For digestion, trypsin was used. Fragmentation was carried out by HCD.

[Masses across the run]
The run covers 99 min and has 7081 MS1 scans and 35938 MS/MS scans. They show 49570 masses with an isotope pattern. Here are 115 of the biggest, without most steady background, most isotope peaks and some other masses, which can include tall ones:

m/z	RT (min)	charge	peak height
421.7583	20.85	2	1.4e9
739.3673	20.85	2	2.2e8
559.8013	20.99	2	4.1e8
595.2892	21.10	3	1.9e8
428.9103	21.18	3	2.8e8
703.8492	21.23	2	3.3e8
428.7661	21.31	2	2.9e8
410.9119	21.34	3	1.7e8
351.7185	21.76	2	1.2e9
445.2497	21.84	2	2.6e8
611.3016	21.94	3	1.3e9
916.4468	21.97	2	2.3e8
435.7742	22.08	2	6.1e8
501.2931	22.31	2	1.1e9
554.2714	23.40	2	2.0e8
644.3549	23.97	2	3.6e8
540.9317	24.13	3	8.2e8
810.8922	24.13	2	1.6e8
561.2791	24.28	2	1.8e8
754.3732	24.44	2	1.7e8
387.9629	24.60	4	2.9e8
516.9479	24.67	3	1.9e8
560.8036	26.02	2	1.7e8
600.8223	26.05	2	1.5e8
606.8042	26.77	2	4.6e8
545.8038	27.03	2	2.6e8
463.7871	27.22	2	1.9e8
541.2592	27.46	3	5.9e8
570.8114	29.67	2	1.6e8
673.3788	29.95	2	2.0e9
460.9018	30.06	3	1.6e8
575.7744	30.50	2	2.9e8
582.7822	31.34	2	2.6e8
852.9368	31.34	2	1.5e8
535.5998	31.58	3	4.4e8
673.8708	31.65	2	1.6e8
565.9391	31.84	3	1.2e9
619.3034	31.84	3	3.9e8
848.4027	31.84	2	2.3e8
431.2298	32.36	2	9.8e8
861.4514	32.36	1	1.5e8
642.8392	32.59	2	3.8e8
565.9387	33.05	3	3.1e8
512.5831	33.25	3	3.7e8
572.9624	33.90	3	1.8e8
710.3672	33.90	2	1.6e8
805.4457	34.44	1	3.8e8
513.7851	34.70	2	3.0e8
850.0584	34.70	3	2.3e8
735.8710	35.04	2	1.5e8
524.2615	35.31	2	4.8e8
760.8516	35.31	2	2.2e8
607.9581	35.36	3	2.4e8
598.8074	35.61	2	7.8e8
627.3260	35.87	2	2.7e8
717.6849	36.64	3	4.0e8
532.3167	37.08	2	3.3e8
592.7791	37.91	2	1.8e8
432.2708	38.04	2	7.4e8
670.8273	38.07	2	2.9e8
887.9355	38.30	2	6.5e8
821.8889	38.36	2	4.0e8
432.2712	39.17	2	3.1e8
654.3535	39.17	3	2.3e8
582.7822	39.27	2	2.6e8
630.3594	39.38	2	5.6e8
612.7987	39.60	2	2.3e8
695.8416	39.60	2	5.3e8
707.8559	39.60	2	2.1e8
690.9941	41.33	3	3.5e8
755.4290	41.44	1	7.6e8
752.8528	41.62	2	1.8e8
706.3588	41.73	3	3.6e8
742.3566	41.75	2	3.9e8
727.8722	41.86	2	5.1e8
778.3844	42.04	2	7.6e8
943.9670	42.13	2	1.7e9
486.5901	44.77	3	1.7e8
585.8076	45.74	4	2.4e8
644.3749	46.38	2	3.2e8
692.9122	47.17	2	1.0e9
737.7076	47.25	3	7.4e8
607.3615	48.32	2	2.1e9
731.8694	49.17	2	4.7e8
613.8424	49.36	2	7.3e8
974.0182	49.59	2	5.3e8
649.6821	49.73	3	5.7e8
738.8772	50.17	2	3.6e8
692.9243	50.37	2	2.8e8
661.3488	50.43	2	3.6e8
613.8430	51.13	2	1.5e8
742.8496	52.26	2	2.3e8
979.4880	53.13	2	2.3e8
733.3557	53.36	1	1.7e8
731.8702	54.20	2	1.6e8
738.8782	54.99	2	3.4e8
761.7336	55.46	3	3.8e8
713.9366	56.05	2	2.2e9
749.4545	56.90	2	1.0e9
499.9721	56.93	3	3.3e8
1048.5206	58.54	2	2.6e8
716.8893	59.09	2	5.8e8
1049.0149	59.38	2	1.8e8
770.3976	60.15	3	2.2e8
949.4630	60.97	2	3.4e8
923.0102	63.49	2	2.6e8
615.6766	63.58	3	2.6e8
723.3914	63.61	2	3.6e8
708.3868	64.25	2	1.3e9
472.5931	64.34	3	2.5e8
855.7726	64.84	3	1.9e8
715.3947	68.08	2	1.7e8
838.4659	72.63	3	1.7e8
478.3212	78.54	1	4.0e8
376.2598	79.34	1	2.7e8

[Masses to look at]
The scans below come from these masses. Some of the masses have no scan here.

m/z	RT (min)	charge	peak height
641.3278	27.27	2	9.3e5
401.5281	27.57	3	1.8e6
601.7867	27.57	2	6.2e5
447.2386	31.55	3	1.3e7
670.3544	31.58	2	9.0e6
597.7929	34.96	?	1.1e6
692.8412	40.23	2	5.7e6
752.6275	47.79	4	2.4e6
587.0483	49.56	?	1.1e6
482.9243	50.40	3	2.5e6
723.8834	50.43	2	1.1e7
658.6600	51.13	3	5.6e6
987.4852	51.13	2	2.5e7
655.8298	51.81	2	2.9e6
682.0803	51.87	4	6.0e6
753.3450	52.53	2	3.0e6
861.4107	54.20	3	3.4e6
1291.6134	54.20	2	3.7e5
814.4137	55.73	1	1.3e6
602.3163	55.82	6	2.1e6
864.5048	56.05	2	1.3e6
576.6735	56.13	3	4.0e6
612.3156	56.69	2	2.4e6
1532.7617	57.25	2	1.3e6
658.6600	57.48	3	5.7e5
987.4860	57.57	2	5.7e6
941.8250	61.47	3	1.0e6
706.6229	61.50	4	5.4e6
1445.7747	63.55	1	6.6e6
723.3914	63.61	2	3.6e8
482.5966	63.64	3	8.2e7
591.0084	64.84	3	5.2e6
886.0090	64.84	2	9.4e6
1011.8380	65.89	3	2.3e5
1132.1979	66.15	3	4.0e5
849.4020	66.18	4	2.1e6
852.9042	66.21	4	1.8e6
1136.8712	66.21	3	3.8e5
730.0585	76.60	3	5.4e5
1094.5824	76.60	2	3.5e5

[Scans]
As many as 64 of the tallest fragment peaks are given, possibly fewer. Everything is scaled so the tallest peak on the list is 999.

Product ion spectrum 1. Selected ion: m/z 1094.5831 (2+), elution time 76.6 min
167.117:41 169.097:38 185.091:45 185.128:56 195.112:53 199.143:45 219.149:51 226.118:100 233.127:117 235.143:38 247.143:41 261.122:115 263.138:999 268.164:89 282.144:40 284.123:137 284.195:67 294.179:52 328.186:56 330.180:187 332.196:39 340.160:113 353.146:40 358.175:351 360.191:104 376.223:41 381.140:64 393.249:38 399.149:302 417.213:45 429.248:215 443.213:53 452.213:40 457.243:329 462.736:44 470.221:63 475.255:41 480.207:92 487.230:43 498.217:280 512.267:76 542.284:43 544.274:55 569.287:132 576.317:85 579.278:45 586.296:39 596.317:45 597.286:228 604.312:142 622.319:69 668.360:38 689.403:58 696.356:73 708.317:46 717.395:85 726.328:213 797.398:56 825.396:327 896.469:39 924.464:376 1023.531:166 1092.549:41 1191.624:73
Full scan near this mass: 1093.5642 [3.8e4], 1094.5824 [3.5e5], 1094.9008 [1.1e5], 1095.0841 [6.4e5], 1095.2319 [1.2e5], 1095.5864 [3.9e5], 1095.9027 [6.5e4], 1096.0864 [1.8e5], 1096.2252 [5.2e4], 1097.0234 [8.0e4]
Candidate: VPGEDVVEVVVSPPYVFLPF
Estimated probability: 90%
Identified fragments: 263.138 (y2); 282.144 (SPP internal); 284.123 (PGE internal); 328.186 (VVE internal); 358.175 (PPY internal); 360.191 (PYV internal); 376.223 (y3); 399.149 (PGED internal); 443.213 (EDVV internal); 457.243 (PPYV internal); 470.221 (a5); 480.207 (b5-H2O); 498.217 (b5); 569.287 (a6); 579.278 (b6-H2O); 597.286 (b6); 604.312 (PPYVF internal); 668.360 (a7); 696.356 (b7); 717.395 (PPYVFL internal); 797.398 (a8); 825.396 (b8); 896.469 (a9); 924.464 (b9); 1023.531 (b10); 1191.624 (b12-H2O)

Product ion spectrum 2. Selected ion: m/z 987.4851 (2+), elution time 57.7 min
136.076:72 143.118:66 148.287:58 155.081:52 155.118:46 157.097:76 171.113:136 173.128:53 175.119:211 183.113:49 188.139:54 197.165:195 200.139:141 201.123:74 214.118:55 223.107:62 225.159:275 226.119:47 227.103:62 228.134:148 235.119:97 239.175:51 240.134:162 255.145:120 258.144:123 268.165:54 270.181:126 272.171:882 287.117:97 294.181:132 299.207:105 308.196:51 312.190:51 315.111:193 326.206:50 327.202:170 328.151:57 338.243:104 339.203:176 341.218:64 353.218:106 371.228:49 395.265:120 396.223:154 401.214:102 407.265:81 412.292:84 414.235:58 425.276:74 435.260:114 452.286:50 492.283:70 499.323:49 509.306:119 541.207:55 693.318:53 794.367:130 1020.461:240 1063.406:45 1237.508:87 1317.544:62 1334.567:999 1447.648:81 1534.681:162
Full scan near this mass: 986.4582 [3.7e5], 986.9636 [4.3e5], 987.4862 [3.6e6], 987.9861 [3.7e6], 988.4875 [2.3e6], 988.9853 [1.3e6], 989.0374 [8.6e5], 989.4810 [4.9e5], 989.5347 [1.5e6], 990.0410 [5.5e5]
Candidate: GVLGLSLPGC(+57.02)PETYEEPR
Estimated probability: 99%
Identified fragments: 136.076 (imm(Y)); 143.118 (LG-CO internal); 155.081 (PG internal); 157.097 (b2); 171.113 (LG internal); 173.128 (LS-CO internal); 175.119 (y1); 183.113 (LS-H2O internal); 201.123 (LS internal); 227.103 (PE internal); 240.134 (GLS-H2O internal); 255.145 (y2-NH3); 258.144 (GLS internal); 268.165 (LPG internal); 270.181 (b3); 272.171 (y2); 299.207 (a4); 315.111 (PGC(+57.02) internal); 327.202 (b4); 328.151 (PET internal); 371.228 (LGLS internal); 401.214 (y3); 509.306 (b6-H2O); 541.207 (PGC(+57.02)PE internal); 693.318 (y5); 794.367 (y6); 1020.461 (y8); 1237.508 (y10); 1317.544 (y11-NH3); 1334.567 (y11); 1447.648 (y12); 1534.681 (y13)

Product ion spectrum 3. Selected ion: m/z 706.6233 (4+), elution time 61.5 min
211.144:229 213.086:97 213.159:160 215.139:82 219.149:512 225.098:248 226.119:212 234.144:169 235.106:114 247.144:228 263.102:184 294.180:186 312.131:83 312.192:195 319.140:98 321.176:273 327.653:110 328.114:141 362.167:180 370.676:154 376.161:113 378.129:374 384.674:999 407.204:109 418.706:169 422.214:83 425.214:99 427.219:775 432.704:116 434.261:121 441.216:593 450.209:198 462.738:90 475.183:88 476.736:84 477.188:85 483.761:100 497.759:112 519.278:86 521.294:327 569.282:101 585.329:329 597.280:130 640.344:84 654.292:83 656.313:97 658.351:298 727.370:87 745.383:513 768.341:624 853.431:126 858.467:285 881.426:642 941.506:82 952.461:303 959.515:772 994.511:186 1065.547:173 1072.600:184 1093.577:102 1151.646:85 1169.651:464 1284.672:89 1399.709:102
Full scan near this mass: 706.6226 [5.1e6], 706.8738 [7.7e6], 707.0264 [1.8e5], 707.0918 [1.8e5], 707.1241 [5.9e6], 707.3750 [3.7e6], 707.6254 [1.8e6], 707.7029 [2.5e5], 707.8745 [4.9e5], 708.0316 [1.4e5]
Candidate: LAPQSHFGNIIVFDDPITLSHSLSSK
Estimated probability: 99%
Identified fragments: 234.144 (y2); 294.180 (PIT-H2O internal); 312.131 (SHS internal); 312.192 (PIT internal); 319.140 (FGN internal); 321.176 (y3); 328.114 (DDP internal); 378.129 (FDD internal); 425.214 (LSHS internal); 427.219 (DPIT internal); 434.261 (y4); 450.209 (PQSH internal); 475.183 (FDDP internal); 476.736 (b9^2+); 521.294 (y5); 585.329 (y11^2+); 597.280 (PQSHF internal); 640.344 (y6-H2O); 658.351 (y6); 727.370 (y7-H2O); 745.383 (y7); 858.467 (y8); 941.506 (y9-H2O); 952.461 (b9); 959.515 (y9); 1065.547 (b10); 1072.600 (y10); 1151.646 (y11-H2O); 1169.651 (y11); 1284.672 (y12); 1399.709 (y13)

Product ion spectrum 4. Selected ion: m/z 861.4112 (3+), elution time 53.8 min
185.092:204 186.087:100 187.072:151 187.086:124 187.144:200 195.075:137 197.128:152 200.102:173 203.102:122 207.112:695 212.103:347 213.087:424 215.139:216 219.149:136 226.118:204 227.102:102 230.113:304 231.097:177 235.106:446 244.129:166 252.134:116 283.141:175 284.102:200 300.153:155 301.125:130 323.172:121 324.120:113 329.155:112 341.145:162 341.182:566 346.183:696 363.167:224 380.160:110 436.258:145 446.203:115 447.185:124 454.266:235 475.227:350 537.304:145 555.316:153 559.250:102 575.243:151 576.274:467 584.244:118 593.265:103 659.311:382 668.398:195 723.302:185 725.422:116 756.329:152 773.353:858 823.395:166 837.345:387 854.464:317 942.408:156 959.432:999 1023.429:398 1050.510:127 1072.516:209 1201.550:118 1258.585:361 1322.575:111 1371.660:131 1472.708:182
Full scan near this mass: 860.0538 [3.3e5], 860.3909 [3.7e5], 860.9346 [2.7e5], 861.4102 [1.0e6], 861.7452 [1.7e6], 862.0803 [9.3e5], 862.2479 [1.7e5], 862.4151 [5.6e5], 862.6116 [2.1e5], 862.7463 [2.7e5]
Candidate: YAQTEPDKLTLGEIWNM(+15.99)TEGNR
Estimated probability: 90%
Identified fragments: 207.112 (a2); 235.106 (b2); 300.153 (LGE internal); 329.155 (y3-NH3); 341.182 (PDK internal); 346.183 (y3); 363.167 (b3); 446.203 (b4-H2O); 447.185 (b4-NH3); 454.266 (PDKL internal); 475.227 (y4); 555.316 (PDKLT internal); 559.250 (y5-NH3); 575.243 (b5-H2O); 576.274 (y5); 593.265 (b5); 659.311 (y6-CH4SO); 668.398 (PDKLTL internal); 723.302 (y6); 773.353 (y7-CH4SO); 837.345 (y7); 959.432 (y8-CH4SO); 1023.429 (y8); 1072.516 (y9-CH4SO); 1201.550 (y21-NH3^2+); 1258.585 (y11-CH4SO); 1322.575 (y11); 1371.660 (y12-CH4SO); 1472.708 (y13-CH4SO)

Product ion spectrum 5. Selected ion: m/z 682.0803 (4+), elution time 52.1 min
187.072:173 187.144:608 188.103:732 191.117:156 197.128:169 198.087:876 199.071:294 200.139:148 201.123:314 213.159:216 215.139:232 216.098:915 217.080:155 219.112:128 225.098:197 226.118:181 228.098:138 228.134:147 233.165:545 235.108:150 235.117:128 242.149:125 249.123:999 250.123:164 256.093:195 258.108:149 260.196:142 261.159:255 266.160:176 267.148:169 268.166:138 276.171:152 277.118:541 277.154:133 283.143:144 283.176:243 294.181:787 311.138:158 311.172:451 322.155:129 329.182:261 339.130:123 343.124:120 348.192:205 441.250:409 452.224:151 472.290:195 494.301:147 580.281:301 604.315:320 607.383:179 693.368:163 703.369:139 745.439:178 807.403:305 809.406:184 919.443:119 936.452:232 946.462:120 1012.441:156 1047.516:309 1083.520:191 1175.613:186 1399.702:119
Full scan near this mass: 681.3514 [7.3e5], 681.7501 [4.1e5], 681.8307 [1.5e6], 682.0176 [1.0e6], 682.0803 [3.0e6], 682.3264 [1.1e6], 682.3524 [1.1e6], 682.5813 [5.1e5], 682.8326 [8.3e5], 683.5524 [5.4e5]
Candidate: NTIFESGTDAAFASHKTNEVYFFK selected as M+1
Estimated probability: 90%
Identified fragments: 188.103 (a2); 198.087 (b2-H2O); 199.071 (b2-NH3); 216.098 (b2); 258.108 (DAA internal); 276.171 (y2-H2O); 277.154 (y2-NH3); 294.181 (y2); 311.172 (b3-H2O); 329.182 (b3); 441.250 (y3); 604.315 (y4); 809.406 (y13^2+); 946.462 (y7); 1047.516 (y8); 1175.613 (y9); 1399.702 (y11)

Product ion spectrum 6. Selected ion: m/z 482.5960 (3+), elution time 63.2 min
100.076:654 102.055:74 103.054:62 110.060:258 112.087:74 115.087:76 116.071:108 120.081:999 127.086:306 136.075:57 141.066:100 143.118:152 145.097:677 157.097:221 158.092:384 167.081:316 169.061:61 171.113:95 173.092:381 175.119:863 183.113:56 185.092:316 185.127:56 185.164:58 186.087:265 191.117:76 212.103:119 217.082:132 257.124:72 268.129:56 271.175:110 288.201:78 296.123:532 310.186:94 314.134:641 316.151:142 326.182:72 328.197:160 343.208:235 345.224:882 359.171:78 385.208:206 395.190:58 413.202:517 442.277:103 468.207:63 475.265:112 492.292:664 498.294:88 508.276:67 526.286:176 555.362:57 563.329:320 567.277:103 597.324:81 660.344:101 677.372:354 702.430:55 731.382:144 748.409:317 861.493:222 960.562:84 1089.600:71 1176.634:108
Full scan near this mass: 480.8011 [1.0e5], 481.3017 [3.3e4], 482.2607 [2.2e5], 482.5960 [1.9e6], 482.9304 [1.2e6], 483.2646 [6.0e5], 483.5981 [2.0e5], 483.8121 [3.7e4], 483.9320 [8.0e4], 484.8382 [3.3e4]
Candidate: ATPSEVLANAFGLR
Estimated probability: 99%
Identified fragments: 102.055 (imm(E)); 112.087 (imm(R-NH3)); 120.081 (imm(F)); 143.118 (GL-CO internal); 145.097 (a2); 157.097 (PS-CO internal); 158.092 (y1-NH3); 167.081 (PS-H2O internal); 171.113 (GL internal); 173.092 (b2); 175.119 (y1); 185.092 (PS internal); 185.127 (LA internal); 186.087 (AN internal); 217.082 (SE internal); 257.124 (ANA internal); 271.175 (y2-NH3); 288.201 (y2); 296.123 (PSE-H2O internal); 314.134 (PSE internal); 316.151 (SEV internal); 328.197 (y3-NH3); 345.224 (y3); 413.202 (PSEV internal); 468.207 (b5-H2O); 475.265 (y4-NH3); 492.292 (y4); 526.286 (PSEVL internal); 563.329 (y5); 567.277 (b6-H2O); 597.324 (PSEVLA internal); 660.344 (y6-NH3); 677.372 (y6); 731.382 (y7-NH3); 748.409 (y7); 861.493 (y8); 960.562 (y9); 1089.600 (y10); 1176.634 (y11)

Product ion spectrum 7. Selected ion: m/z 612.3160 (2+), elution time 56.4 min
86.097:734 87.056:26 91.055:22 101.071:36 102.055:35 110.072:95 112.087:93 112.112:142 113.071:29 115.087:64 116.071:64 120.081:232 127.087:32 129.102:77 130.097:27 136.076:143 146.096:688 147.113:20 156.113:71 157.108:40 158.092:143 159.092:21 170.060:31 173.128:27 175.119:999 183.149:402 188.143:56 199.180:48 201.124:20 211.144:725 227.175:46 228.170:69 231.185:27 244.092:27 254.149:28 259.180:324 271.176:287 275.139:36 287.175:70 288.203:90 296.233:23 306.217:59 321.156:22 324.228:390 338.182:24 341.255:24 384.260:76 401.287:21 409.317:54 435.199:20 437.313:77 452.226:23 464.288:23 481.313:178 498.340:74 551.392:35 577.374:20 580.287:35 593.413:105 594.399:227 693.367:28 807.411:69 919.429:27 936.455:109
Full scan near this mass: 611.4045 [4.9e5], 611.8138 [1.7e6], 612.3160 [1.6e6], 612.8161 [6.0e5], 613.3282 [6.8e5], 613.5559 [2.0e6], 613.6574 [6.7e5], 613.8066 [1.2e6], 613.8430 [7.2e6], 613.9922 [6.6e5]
Candidate: KAALEMQNYR
Estimated probability: 75%
Identified fragments: 86.097 (imm(L/I)); 87.056 (imm(N)); 101.071 (imm(Q)); 102.055 (imm(E)); 112.087 (imm(R-NH3)); 136.076 (imm(Y)); 157.108 (y1-H2O); 158.092 (y1-NH3); 175.119 (y1); 254.149 (b3-NH3); 271.176 (b3); 321.156 (y2-NH3); 338.182 (y2); 384.260 (b4); 435.199 (y3-NH3); 452.226 (y3); 580.287 (y4)

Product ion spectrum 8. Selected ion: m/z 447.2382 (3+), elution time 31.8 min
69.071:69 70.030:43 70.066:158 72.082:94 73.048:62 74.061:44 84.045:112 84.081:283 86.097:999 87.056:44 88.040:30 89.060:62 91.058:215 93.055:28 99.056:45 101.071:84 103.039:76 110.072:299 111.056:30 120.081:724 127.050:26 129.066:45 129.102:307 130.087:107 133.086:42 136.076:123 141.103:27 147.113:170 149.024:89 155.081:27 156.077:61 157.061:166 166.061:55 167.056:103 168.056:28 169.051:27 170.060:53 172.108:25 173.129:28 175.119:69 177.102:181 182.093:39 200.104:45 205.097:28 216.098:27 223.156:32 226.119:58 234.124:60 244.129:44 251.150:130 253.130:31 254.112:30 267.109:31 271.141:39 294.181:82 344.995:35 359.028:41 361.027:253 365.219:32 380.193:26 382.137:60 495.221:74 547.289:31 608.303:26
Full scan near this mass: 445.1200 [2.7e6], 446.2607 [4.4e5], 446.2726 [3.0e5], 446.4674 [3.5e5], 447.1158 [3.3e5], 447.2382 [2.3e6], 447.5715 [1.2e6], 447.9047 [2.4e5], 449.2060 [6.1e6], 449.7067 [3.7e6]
Candidate: GFDKNTIQAAFK
Estimated probability: 90%
Identified fragments: 74.061 (y1^2+); 84.045 (imm(Q-NH3)); 84.081 (imm(K-NH3)); 86.097 (imm(L/I)); 87.056 (imm(N)); 88.040 (imm(D)); 101.071 (imm(Q)); 120.081 (imm(F)); 129.102 (y1-H2O); 130.087 (y1-NH3); 147.113 (y1); 177.102 (a2); 205.097 (b2); 216.098 (b4-NH3^2+); 271.141 (QAA internal); 294.181 (y2); 365.219 (y3); 547.289 (y5-NH3)

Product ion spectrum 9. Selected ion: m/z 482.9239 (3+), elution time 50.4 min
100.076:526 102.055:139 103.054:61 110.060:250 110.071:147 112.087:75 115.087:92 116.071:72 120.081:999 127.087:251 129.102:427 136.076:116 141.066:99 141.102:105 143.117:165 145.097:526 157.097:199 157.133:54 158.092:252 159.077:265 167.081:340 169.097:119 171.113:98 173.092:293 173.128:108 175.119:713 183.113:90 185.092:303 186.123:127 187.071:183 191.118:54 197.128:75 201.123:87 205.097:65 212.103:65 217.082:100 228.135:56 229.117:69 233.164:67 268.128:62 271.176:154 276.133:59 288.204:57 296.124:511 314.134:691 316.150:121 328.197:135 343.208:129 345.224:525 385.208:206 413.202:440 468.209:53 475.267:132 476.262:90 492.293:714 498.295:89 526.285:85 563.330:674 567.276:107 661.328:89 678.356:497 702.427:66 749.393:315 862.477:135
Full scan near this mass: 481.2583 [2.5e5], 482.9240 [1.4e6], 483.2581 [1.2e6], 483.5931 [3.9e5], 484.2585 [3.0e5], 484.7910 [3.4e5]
Against scan 6, the neutral mass is about 0.98 Da heavier. Shared peaks include that scan's b2, y1, y2, y3, y4 and y5. Moved by the same mass: that scan's y6 to 678.356, y7 to 749.393, y8 to 862.477.
Candidate: ATPSEVLAN(+0.98)AFGLR
Estimated probability: 99%
Identified fragments: 102.055 (imm(E)); 112.087 (imm(R-NH3)); 120.081 (imm(F)); 143.117 (GL-CO internal); 145.097 (a2); 157.097 (PS-CO internal); 158.092 (y1-NH3); 159.077 (AN(+0.98)-CO internal); 167.081 (PS-H2O internal); 171.113 (GL internal); 173.092 (b2); 175.119 (y1); 185.092 (PS internal); 187.071 (AN(+0.98) internal); 201.123 (EV-CO internal); 205.097 (FG internal); 217.082 (SE internal); 229.117 (EV internal); 271.176 (y2-NH3); 276.133 (AFG internal); 288.204 (y2); 296.124 (PSE-H2O internal); 314.134 (PSE internal); 316.150 (SEV internal); 328.197 (y3-NH3); 345.224 (y3); 413.202 (PSEV internal); 468.209 (b5-H2O); 475.267 (y4-NH3); 492.293 (y4); 526.285 (PSEVL internal); 563.330 (y5); 567.276 (b6-H2O); 661.328 (y6-NH3); 678.356 (y6); 749.393 (y7); 862.477 (y8)

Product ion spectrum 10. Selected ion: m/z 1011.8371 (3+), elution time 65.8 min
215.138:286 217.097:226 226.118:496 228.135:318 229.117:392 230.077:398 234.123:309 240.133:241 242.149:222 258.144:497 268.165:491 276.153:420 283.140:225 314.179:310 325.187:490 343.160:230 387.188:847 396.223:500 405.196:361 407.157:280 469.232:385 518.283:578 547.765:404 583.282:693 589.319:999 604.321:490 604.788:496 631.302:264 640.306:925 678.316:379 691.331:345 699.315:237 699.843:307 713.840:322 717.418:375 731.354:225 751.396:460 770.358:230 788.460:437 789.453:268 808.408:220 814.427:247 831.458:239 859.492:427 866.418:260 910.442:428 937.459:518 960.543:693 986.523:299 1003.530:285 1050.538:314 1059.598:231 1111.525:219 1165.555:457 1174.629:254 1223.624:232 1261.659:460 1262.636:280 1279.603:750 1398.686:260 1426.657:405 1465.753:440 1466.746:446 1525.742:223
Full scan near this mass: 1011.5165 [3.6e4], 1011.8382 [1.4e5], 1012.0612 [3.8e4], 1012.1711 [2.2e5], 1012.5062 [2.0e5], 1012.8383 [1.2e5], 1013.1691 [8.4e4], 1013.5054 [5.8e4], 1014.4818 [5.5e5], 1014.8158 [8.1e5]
Candidate: no confident match

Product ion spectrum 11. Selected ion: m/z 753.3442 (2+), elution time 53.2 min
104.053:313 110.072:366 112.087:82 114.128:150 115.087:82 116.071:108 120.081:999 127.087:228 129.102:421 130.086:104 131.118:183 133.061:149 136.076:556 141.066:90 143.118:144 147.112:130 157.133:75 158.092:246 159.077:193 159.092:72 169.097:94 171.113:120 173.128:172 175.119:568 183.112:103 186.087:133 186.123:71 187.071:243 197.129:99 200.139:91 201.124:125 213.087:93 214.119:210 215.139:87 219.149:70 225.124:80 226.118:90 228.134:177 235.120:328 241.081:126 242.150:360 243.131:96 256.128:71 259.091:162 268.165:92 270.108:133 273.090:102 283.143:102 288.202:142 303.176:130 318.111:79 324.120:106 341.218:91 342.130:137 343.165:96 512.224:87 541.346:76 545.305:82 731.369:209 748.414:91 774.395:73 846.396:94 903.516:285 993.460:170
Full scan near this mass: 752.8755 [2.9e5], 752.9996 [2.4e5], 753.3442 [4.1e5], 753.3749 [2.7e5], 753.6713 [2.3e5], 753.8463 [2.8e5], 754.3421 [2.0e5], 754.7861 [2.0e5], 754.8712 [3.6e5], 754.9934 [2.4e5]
Candidate: unknown

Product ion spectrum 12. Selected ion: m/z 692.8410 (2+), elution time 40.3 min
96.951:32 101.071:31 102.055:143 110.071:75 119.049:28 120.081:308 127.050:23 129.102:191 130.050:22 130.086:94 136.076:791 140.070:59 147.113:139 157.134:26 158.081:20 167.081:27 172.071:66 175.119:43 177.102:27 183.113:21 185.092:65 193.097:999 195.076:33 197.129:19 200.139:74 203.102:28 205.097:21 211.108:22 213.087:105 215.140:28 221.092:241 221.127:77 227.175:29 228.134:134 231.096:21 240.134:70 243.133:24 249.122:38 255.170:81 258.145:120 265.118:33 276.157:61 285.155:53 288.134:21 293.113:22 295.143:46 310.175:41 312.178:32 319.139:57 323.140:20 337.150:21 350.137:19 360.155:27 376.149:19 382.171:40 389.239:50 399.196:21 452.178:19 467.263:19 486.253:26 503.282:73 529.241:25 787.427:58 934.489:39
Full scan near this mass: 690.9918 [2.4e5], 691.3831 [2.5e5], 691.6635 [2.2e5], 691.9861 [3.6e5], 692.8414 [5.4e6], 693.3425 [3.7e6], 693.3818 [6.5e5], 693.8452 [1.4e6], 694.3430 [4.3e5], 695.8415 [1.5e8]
Candidate: GYETFGNLNIEK
Estimated probability: 70%
Next best: GYETFGNINIEK (confidence 25%)
Identified fragments, taking the likeliest candidate: 102.055 (imm(E)); 120.081 (imm(F)); 129.102 (y1-H2O); 130.086 (y1-NH3); 136.076 (imm(Y)); 147.113 (y1); 172.071 (GN internal); 177.102 (FG-CO internal); 193.097 (a2); 200.139 (NL-CO internal); 203.102 (ET-CO internal); 205.097 (FG internal); 213.087 (ET-H2O internal); 215.140 (IE-CO internal); 221.092 (b2); 221.127 (TF-CO internal); 228.134 (NL internal); 231.096 (ET internal); 243.133 (IE internal); 249.122 (TF internal); 258.145 (y2-H2O); 265.118 (YE-CO internal); 276.157 (y2); 285.155 (GNL internal); 293.113 (YE internal); 319.139 (FGN internal); 350.137 (b3); 389.239 (y3); 399.196 (GNLN internal); 486.253 (y4-NH3); 503.282 (y4); 787.427 (y7); 934.489 (y8)

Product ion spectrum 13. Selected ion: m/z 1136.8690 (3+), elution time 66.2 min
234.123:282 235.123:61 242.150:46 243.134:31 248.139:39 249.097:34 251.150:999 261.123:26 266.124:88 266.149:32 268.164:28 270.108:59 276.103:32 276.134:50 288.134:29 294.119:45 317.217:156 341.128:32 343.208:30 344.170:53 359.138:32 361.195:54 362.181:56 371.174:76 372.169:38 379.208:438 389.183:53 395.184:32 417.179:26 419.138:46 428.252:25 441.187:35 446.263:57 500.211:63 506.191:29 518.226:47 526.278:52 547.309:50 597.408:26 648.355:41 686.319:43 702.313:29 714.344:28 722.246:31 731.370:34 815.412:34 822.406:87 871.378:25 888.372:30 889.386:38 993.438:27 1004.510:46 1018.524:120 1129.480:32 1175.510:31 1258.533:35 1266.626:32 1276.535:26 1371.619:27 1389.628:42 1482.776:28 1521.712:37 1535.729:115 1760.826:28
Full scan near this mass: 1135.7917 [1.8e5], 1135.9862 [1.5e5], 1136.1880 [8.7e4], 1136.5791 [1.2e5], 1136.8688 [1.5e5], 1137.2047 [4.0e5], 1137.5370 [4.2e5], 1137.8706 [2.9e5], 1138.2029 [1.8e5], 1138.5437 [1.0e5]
Candidate: LHQFC(+57.02)SDTWTILFSHPGDFTPVC(+71.04)TTELGK
Estimated probability: 90%
Identified fragments: 243.134 (EL internal); 248.139 (QF-CO internal); 251.150 (b2); 266.124 (HQ internal); 270.108 (PGD internal); 276.103 (C(+71.04)T internal); 276.134 (QF internal); 288.134 (TW internal); 317.217 (y3); 361.195 (b3-H2O); 362.181 (b3-NH3); 371.174 (PVC(+71.04) internal); 372.169 (FSH internal); 379.208 (b3); 389.183 (TWT internal); 417.179 (PGDF internal); 428.252 (y4-H2O); 446.263 (y4); 506.191 (C(+71.04)TTE internal); 518.226 (PGDFT internal); 526.278 (b4); 547.309 (y5); 648.355 (y6); 686.319 (b5); 702.313 (PVC(+71.04)TTE internal); 822.406 (y7); 888.372 (b7); 1018.524 (y9); 1175.510 (b9); 1258.533 (b10-H2O); 1266.626 (y11); 1276.535 (b10); 1371.619 (b11-H2O); 1389.628 (b11); 1535.729 (y14)

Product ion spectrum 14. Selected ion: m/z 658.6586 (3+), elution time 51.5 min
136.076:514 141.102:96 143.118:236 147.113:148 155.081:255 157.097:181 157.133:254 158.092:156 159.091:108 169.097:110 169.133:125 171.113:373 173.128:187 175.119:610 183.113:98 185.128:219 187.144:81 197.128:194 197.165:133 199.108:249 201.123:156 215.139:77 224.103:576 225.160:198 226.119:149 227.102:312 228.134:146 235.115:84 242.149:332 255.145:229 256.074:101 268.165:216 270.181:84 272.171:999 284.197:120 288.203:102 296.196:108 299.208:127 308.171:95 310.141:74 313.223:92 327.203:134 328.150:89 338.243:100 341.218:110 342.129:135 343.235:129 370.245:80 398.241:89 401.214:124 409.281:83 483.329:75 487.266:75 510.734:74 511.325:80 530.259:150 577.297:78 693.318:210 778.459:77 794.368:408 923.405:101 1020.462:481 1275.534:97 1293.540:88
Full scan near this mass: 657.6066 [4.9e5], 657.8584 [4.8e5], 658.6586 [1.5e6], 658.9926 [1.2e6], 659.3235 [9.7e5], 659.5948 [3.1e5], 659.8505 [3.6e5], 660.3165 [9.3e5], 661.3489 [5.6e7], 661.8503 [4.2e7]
Same neutral mass as scan 2, in a different charge state, but 6 min earlier. Shared peaks include that scan's b3, b4, y1, y2, y3, y5, y6 and y8.
Candidate: GVLGLSLPGC(+57.02)PETYEEPR
Estimated probability: 99%
Identified fragments: 136.076 (imm(Y)); 157.097 (b2); 158.092 (y1-NH3); 175.119 (y1); 255.145 (y2-NH3); 268.165 (LPG internal); 270.181 (b3); 272.171 (y2); 284.197 (LGL internal); 299.208 (a4); 310.141 (PET-H2O internal); 327.203 (b4); 328.150 (PET internal); 401.214 (y3); 510.734 (y8^2+); 530.259 (y4); 693.318 (y5); 794.368 (y6); 923.405 (y7); 1020.462 (y8)

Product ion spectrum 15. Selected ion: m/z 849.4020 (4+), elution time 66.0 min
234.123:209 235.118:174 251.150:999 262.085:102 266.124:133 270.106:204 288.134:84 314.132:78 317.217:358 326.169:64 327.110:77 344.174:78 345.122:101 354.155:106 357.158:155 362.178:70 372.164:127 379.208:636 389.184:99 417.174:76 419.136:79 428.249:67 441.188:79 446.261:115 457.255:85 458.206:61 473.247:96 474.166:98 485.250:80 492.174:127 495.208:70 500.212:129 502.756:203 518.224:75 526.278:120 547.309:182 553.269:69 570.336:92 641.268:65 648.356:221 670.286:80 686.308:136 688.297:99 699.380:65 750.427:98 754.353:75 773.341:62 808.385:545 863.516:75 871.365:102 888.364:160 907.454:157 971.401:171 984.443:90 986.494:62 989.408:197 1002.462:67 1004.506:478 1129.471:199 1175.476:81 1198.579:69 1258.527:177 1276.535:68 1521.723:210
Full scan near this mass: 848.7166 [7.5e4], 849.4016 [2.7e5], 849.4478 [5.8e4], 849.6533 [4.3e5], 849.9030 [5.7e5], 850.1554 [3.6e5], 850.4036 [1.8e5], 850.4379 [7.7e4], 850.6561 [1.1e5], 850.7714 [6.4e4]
Compared with scan 13, this peptide measures about 14.01 Da lighter. Shared peaks include that scan's b4, b5, b7, b10, y3, y4, y5 and y6. Shifted by that mass: scan 13's y7 to 808.385, y9 to 1004.506, y14 to 1521.723.
Candidate: LHQFC(+57.02)SDTWTILFSHPGDFTPVC(+57.02)TTELGK
Estimated probability: 99%
Identified fragments: 235.118 (HP internal); 251.150 (b2); 262.085 (C(+57.02)T internal); 266.124 (HQ internal); 270.106 (PGD internal); 288.134 (TW internal); 317.217 (y3); 354.155 (FSH-H2O internal); 357.158 (PVC(+57.02) internal); 362.178 (b3-NH3); 372.164 (FSH internal); 379.208 (b3); 389.184 (TWT internal); 417.174 (PGDF internal); 428.249 (y4-H2O); 446.261 (y4); 458.206 (TPVC(+57.02) internal); 485.250 (LFSH internal); 492.174 (C(+57.02)TTE internal); 495.208 (b8^2+); 502.756 (y9^2+); 518.224 (PGDFT internal); 526.278 (b4); 547.309 (y5); 648.356 (y6); 686.308 (b5); 688.297 (PVC(+57.02)TTE internal); 773.341 (b6); 808.385 (y7); 888.364 (b7); 907.454 (y8); 971.401 (b8-H2O); 986.494 (y9-H2O); 989.408 (b8); 1004.506 (y9); 1258.527 (b10-H2O); 1276.535 (b10); 1521.723 (y14)

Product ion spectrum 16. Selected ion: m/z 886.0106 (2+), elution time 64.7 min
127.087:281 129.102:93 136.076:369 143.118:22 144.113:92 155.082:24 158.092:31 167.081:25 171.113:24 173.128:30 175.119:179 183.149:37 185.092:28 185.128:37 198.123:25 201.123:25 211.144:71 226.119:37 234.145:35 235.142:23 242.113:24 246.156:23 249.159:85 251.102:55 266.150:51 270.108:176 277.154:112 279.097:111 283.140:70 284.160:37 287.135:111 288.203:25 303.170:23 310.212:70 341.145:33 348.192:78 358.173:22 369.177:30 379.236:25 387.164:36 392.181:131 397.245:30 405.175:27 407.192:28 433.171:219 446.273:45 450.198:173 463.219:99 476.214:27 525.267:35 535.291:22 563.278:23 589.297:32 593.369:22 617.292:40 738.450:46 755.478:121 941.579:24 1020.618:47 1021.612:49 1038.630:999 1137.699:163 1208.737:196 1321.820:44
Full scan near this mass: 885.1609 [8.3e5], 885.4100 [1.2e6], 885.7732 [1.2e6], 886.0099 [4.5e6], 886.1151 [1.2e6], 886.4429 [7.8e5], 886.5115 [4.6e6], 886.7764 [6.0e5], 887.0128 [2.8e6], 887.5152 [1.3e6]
Candidate: K(+43.01)DYLAVPSVPLVSLAR
Estimated probability: 85%
Next best: (+43.01)-KDYLAVPSVPLVSLAR (confidence 5%)
Identified fragments, taking the likeliest candidate: 136.076 (imm(Y)); 143.118 (AV-CO internal); 144.113 (a1); 158.092 (y1-NH3); 167.081 (PS-H2O internal); 171.113 (AV internal); 173.128 (SL-CO internal); 175.119 (y1); 183.149 (PL-CO internal); 185.092 (PS internal); 185.128 (LA internal); 201.123 (SL internal); 211.144 (PL internal); 246.156 (y2); 249.159 (YL-CO internal); 251.102 (DY-CO internal); 266.150 (VPS-H2O internal); 270.108 (b2-NH3); 277.154 (YL internal); 279.097 (DY internal); 284.160 (VPS internal); 287.135 (b2); 310.212 (VPL internal); 348.192 (YLA internal); 392.181 (DYL internal); 397.245 (SVPL internal); 433.171 (b3-NH3); 446.273 (y4); 450.198 (b3); 463.219 (DYLA internal); 535.291 (a4); 563.278 (b4); 593.369 (PSVPLV internal); 617.292 (b5-NH3); 738.450 (y7-NH3); 755.478 (y7); 941.579 (y9); 1020.618 (y10-H2O); 1021.612 (y10-NH3); 1038.630 (y10); 1137.699 (y11); 1208.737 (y12); 1321.820 (y13)

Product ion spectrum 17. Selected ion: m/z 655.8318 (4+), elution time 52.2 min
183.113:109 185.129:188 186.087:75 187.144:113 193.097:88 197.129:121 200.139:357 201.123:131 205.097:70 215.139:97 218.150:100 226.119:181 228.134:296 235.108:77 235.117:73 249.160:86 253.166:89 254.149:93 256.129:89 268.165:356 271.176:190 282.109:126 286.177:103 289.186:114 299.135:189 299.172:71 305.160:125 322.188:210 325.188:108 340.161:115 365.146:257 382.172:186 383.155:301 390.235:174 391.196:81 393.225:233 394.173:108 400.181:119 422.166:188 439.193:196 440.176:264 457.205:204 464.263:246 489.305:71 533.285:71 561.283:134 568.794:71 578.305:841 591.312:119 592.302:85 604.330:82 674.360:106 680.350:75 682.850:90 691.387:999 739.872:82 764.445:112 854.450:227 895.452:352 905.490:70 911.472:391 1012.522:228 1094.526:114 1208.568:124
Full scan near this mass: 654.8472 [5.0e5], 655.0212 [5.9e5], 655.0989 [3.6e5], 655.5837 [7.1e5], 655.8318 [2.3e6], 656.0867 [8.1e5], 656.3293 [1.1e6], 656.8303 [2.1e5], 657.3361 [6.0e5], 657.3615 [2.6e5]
Candidate: AKAPVQAHFGELDN(+0.98)FVGFSDVTAAK
Estimated probability: 70%
Next best: AKAPVQAHFGELDNFVGFSDVTAAK selected as M+1 (confidence 15%)
Identified fragments, taking the likeliest candidate: 183.113 (b2-NH3); 200.139 (b2); 201.123 (y2-NH3); 218.150 (y2); 253.166 (b3-H2O); 254.149 (b3-NH3); 268.165 (APV internal); 271.176 (b3); 289.186 (y3); 299.172 (VQA internal); 325.188 (b7-NH3^2+); 390.235 (y4); 391.196 (VGFS internal); 393.225 (b8-H2O^2+); 489.305 (y5); 533.285 (PVQAH internal); 568.794 (b11^2+); 604.330 (y6); 680.350 (PVQAHF internal); 682.850 (b13^2+); 895.452 (y9)

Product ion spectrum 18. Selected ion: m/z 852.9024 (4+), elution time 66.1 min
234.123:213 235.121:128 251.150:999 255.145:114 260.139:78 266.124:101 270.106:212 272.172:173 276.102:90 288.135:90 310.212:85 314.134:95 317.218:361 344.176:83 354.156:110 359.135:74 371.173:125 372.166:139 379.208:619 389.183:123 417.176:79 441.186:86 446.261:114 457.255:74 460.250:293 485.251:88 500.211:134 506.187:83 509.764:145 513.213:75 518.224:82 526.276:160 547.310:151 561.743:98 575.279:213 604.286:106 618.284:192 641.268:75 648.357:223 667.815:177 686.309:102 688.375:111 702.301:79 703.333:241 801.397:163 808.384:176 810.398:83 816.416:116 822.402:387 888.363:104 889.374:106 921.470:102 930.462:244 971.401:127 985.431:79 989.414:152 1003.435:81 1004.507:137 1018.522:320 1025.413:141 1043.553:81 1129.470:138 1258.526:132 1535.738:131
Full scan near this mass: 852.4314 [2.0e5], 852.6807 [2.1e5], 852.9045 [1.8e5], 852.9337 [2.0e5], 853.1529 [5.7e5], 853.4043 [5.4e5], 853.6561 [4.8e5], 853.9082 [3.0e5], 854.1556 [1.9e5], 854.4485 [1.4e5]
The same neutral mass as scan 13, in a different charge state and at about the same time. Shared peaks include that scan's b7, y3, y4, y5, y6, y7, y9 and y14.
Candidate: LHQFC(+57.02)SDTWTILFSHPGDFTPVC(+71.04)TTELGK
Estimated probability: 90%
Identified fragments: 235.121 (HP internal); 251.150 (b2); 260.139 (TW-CO internal); 266.124 (HQ internal); 270.106 (PGD internal); 276.102 (C(+71.04)T internal); 288.135 (TW internal); 317.218 (y3); 354.156 (FSH-H2O internal); 371.173 (PVC(+71.04) internal); 372.166 (FSH internal); 379.208 (b3); 389.183 (TWT internal); 417.176 (PGDF internal); 446.261 (y4); 485.251 (LFSH internal); 506.187 (C(+71.04)TTE internal); 509.764 (y9^2+); 518.224 (PGDFT internal); 526.276 (b4); 547.310 (y5); 648.357 (y6); 686.309 (b5); 822.402 (y7); 888.363 (b7); 921.470 (y8); 971.401 (b8-H2O); 989.414 (b8); 1018.522 (y9); 1258.526 (b10-H2O); 1535.738 (y14)

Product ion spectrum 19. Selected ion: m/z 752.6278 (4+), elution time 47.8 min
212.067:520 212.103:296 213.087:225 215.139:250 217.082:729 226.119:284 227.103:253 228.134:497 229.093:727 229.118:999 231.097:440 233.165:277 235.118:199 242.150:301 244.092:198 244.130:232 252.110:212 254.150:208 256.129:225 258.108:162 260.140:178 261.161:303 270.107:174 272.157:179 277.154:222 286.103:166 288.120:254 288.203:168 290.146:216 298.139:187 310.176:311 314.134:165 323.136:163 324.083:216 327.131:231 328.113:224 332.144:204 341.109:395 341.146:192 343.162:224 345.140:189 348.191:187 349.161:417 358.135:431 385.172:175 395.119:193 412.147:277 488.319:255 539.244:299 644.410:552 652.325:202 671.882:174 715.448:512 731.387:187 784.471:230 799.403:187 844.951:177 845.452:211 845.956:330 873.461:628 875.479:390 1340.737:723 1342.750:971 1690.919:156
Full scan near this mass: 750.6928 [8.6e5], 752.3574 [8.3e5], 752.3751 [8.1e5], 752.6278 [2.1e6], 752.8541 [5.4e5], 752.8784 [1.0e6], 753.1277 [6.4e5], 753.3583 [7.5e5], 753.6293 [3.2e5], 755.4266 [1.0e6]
Candidate: VESEAGLTETWNPNHPELKC(+57.02)AGVSLIR
Estimated probability: 90%
Identified fragments: 226.119 (GVS-H2O internal); 228.134 (AGV internal); 229.118 (b2); 242.150 (AGL internal); 244.130 (GVS internal); 258.108 (EAG internal); 270.107 (SEA-H2O internal); 288.120 (SEA internal); 288.203 (y2); 298.139 (b3-H2O); 314.134 (TET-H2O internal); 332.144 (TET internal); 345.140 (SEAG internal); 349.161 (PNH internal); 488.319 (y4); 644.410 (y6); 671.882 (y12^2+); 715.448 (y7); 845.956 (y15^2+); 875.479 (y8); 1342.750 (y12); 1690.919 (y15)

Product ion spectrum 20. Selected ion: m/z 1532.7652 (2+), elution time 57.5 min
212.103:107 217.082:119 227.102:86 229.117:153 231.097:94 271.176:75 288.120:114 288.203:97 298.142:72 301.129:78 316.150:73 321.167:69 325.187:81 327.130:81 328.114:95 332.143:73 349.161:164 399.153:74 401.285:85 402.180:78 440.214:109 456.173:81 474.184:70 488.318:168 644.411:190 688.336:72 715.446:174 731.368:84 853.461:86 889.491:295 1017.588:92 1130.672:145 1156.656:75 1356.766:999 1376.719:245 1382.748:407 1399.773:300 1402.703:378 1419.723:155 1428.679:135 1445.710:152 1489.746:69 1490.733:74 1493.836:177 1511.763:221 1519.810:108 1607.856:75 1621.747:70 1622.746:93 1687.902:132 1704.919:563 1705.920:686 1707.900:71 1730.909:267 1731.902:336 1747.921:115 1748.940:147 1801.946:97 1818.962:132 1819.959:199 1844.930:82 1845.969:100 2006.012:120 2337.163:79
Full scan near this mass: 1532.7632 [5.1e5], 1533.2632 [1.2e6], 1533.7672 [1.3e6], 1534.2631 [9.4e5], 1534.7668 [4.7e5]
Candidate: VESEAGLTETWNPNHPELK(+57.02)C(+57.02)AGVSLIR
Estimated probability: 35%
Identified fragments: 229.117 (b2); 271.176 (y2-NH3); 288.120 (SEA internal); 288.203 (y2); 298.142 (b3-H2O); 316.150 (b3); 332.143 (TET internal); 349.161 (PNH internal); 401.285 (y3); 402.180 (TWN internal); 488.318 (y4); 644.411 (y6); 688.336 (PNHPEL internal); 715.446 (y7); 1156.656 (y10-NH3); 1382.748 (y12-NH3); 1399.773 (y12); 1445.710 (b26^2+); 1519.810 (y13-NH3); 1730.909 (y15-NH3); 1731.902 (y15-NH3 M+1); 1747.921 (y15); 1844.930 (y16-NH3)

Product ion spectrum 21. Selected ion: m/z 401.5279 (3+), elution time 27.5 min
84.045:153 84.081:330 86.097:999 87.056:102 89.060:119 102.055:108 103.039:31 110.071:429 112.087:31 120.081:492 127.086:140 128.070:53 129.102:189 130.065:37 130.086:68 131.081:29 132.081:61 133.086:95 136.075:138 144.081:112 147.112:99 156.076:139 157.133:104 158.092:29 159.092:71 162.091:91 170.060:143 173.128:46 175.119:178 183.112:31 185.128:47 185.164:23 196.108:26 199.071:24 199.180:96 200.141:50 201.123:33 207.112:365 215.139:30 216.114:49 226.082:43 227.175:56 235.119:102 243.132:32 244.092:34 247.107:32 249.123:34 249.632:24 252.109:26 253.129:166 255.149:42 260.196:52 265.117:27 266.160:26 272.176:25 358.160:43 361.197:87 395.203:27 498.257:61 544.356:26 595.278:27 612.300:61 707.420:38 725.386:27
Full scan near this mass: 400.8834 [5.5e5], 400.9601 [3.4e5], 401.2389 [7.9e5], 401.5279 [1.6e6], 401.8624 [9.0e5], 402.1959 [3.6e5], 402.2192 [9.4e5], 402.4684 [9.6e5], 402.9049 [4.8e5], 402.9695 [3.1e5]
Candidate: SFENLNHWR
Estimated probability: 95%
Identified fragments: 84.045 (imm(E-H2O)); 86.097 (imm(L/I)); 87.056 (imm(N)); 102.055 (imm(E)); 110.071 (imm(H)); 112.087 (imm(R-NH3)); 120.081 (imm(F)); 158.092 (y1-NH3); 159.092 (imm(W)); 175.119 (y1); 207.112 (a2); 226.082 (EN-H2O internal); 244.092 (EN internal); 249.632 (y3^2+); 252.109 (NH internal); 361.197 (y2); 498.257 (y3); 595.278 (y4-NH3); 612.300 (y4); 725.386 (y5)

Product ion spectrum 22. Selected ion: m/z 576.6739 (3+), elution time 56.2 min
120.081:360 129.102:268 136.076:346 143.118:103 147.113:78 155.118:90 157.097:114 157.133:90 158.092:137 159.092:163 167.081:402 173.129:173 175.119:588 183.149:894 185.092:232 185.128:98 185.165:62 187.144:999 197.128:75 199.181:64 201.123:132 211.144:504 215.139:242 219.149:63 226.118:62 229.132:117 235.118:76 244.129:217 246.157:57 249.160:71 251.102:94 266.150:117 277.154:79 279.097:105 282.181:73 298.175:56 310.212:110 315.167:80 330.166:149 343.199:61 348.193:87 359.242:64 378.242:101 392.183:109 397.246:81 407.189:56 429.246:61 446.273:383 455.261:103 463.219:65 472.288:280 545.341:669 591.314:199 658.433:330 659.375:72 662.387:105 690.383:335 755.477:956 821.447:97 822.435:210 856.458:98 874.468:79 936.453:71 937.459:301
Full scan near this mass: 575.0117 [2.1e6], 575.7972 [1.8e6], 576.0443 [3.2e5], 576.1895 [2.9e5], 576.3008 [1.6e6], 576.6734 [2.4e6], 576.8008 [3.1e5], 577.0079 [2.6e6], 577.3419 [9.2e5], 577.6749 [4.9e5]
Relative to scan 16, this peptide measures about 43.01 Da lighter. The peaks in common include that scan's y1, y2, y4 and y7. Shifted by that mass: that scan's b2 to 244.129, b3 to 407.189.
Candidate: KDYLAVPSVPLVSLAR
Estimated probability: 99%
Identified fragments: 136.076 (imm(Y)); 158.092 (y1-NH3); 175.119 (y1); 226.118 (b2-H2O); 229.132 (y2-NH3); 244.129 (b2); 246.157 (y2); 310.212 (VPL internal); 348.193 (YLA internal); 359.242 (y3); 378.242 (y7^2+); 392.183 (DYL internal); 397.246 (SVPL internal); 407.189 (b3); 429.246 (y4-NH3); 446.273 (y4); 463.219 (DYLA internal); 545.341 (y5); 591.314 (b5); 662.387 (a6); 690.383 (b6); 755.477 (y7); 856.458 (b8-H2O); 874.468 (b8)

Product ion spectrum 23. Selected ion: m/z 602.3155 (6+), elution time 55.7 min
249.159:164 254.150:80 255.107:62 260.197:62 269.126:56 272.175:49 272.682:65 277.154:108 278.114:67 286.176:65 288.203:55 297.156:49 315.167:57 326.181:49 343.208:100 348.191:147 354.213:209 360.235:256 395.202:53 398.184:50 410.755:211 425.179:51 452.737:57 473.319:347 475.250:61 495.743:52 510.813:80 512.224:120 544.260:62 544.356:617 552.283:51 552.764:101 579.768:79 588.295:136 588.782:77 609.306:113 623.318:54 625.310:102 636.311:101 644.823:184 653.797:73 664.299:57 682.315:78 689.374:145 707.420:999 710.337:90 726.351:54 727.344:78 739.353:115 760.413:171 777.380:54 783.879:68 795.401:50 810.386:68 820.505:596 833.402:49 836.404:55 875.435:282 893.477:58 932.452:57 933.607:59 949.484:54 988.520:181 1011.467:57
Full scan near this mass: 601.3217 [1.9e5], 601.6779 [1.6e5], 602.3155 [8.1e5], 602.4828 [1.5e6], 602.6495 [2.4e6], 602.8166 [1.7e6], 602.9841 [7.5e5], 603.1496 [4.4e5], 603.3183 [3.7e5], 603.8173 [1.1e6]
Candidate: LSAEHGSLHK(+43.01)NAMFVPHYNLNANSIIYALKGR
Estimated probability: 90%
Identified fragments: 249.159 (IY-CO internal); 254.150 (b3-H2O); 272.682 (y5^2+); 277.154 (IY internal); 278.114 (YN internal); 297.156 (NSI-H2O internal); 315.167 (NSI internal); 343.208 (y3-NH3); 348.191 (IYA internal); 354.213 (y6^2+); 360.235 (y3); 395.202 (HGSL internal); 398.184 (PHY internal); 410.755 (y7^2+); 425.179 (SAEH internal); 473.319 (y4); 510.813 (y9^2+); 512.224 (PHYN internal); 544.356 (y5); 552.283 (b10^2+); 588.295 (b16^3+); 609.306 (b11^2+); 625.310 (PHYNL internal); 636.311 (b12-NH3^2+); 644.823 (b12^2+); 664.299 (b7-H2O); 682.315 (b7); 707.420 (y6); 710.337 (b13^2+); 726.351 (b19^3+); 739.353 (PHYNLN internal); 783.879 (b14^2+); 795.401 (b8); 820.505 (y7); 932.452 (b9)

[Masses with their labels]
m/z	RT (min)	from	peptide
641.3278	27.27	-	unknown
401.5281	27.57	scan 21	SFENLNHWR
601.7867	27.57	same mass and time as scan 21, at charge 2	SFENLNHWR
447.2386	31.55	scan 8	GFDKNTIQAAFK
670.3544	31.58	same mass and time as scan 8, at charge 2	GFDKNTIQAAFK
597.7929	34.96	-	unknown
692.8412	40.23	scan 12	GYETFGNLNIEK (I or L uncertain)
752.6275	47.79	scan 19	VESEAGLTETWNPNHPELKC(+57.02)AGVSLIR
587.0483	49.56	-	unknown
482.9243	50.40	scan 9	ATPSEVLAN(+0.98)AFGLR
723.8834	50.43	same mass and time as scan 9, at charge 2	ATPSEVLAN(+0.98)AFGLR
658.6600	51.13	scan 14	GVLGLSLPGC(+57.02)PETYEEPR
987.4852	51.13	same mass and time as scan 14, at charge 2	GVLGLSLPGC(+57.02)PETYEEPR
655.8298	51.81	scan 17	AKAPVQAHFGELDN(+0.98)FVGFSDVTAAK (uncertain)
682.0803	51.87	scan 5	NTIFESGTDAAFASHKTNEVYFFK selected as M+1
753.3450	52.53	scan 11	unknown
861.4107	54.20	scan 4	YAQTEPDKLTLGEIWNM(+15.99)TEGNR
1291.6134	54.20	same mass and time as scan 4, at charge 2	YAQTEPDKLTLGEIWNM(+15.99)TEGNR
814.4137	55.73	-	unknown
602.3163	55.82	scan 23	LSAEHGSLHK(+43.01)NAMFVPHYNLNANSIIYALKGR
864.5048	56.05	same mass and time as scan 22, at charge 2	KDYLAVPSVPLVSLAR
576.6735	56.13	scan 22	KDYLAVPSVPLVSLAR
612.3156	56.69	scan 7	KAALEMQNYR (uncertain)
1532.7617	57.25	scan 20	VESEAGLTETWNPNHPELK(+57.02)C(+57.02)AGVSLIR (only a guess)
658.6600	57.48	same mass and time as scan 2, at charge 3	GVLGLSLPGC(+57.02)PETYEEPR
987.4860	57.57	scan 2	GVLGLSLPGC(+57.02)PETYEEPR
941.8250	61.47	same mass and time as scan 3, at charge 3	LAPQSHFGNIIVFDDPITLSHSLSSK
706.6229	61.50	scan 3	LAPQSHFGNIIVFDDPITLSHSLSSK
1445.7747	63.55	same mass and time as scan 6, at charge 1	ATPSEVLANAFGLR
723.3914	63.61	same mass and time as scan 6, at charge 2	ATPSEVLANAFGLR
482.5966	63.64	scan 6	ATPSEVLANAFGLR
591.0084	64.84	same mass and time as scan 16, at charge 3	K(+43.01)DYLAVPSVPLVSLAR (site uncertain)
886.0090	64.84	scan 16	K(+43.01)DYLAVPSVPLVSLAR (site uncertain)
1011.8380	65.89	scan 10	unknown
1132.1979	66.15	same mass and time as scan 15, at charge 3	LHQFC(+57.02)SDTWTILFSHPGDFTPVC(+57.02)TTELGK
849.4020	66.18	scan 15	LHQFC(+57.02)SDTWTILFSHPGDFTPVC(+57.02)TTELGK
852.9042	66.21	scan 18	LHQFC(+57.02)SDTWTILFSHPGDFTPVC(+71.04)TTELGK
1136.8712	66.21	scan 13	LHQFC(+57.02)SDTWTILFSHPGDFTPVC(+71.04)TTELGK
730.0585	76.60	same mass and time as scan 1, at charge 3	VPGEDVVEVVVSPPYVFLPF
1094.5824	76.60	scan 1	VPGEDVVEVVVSPPYVFLPF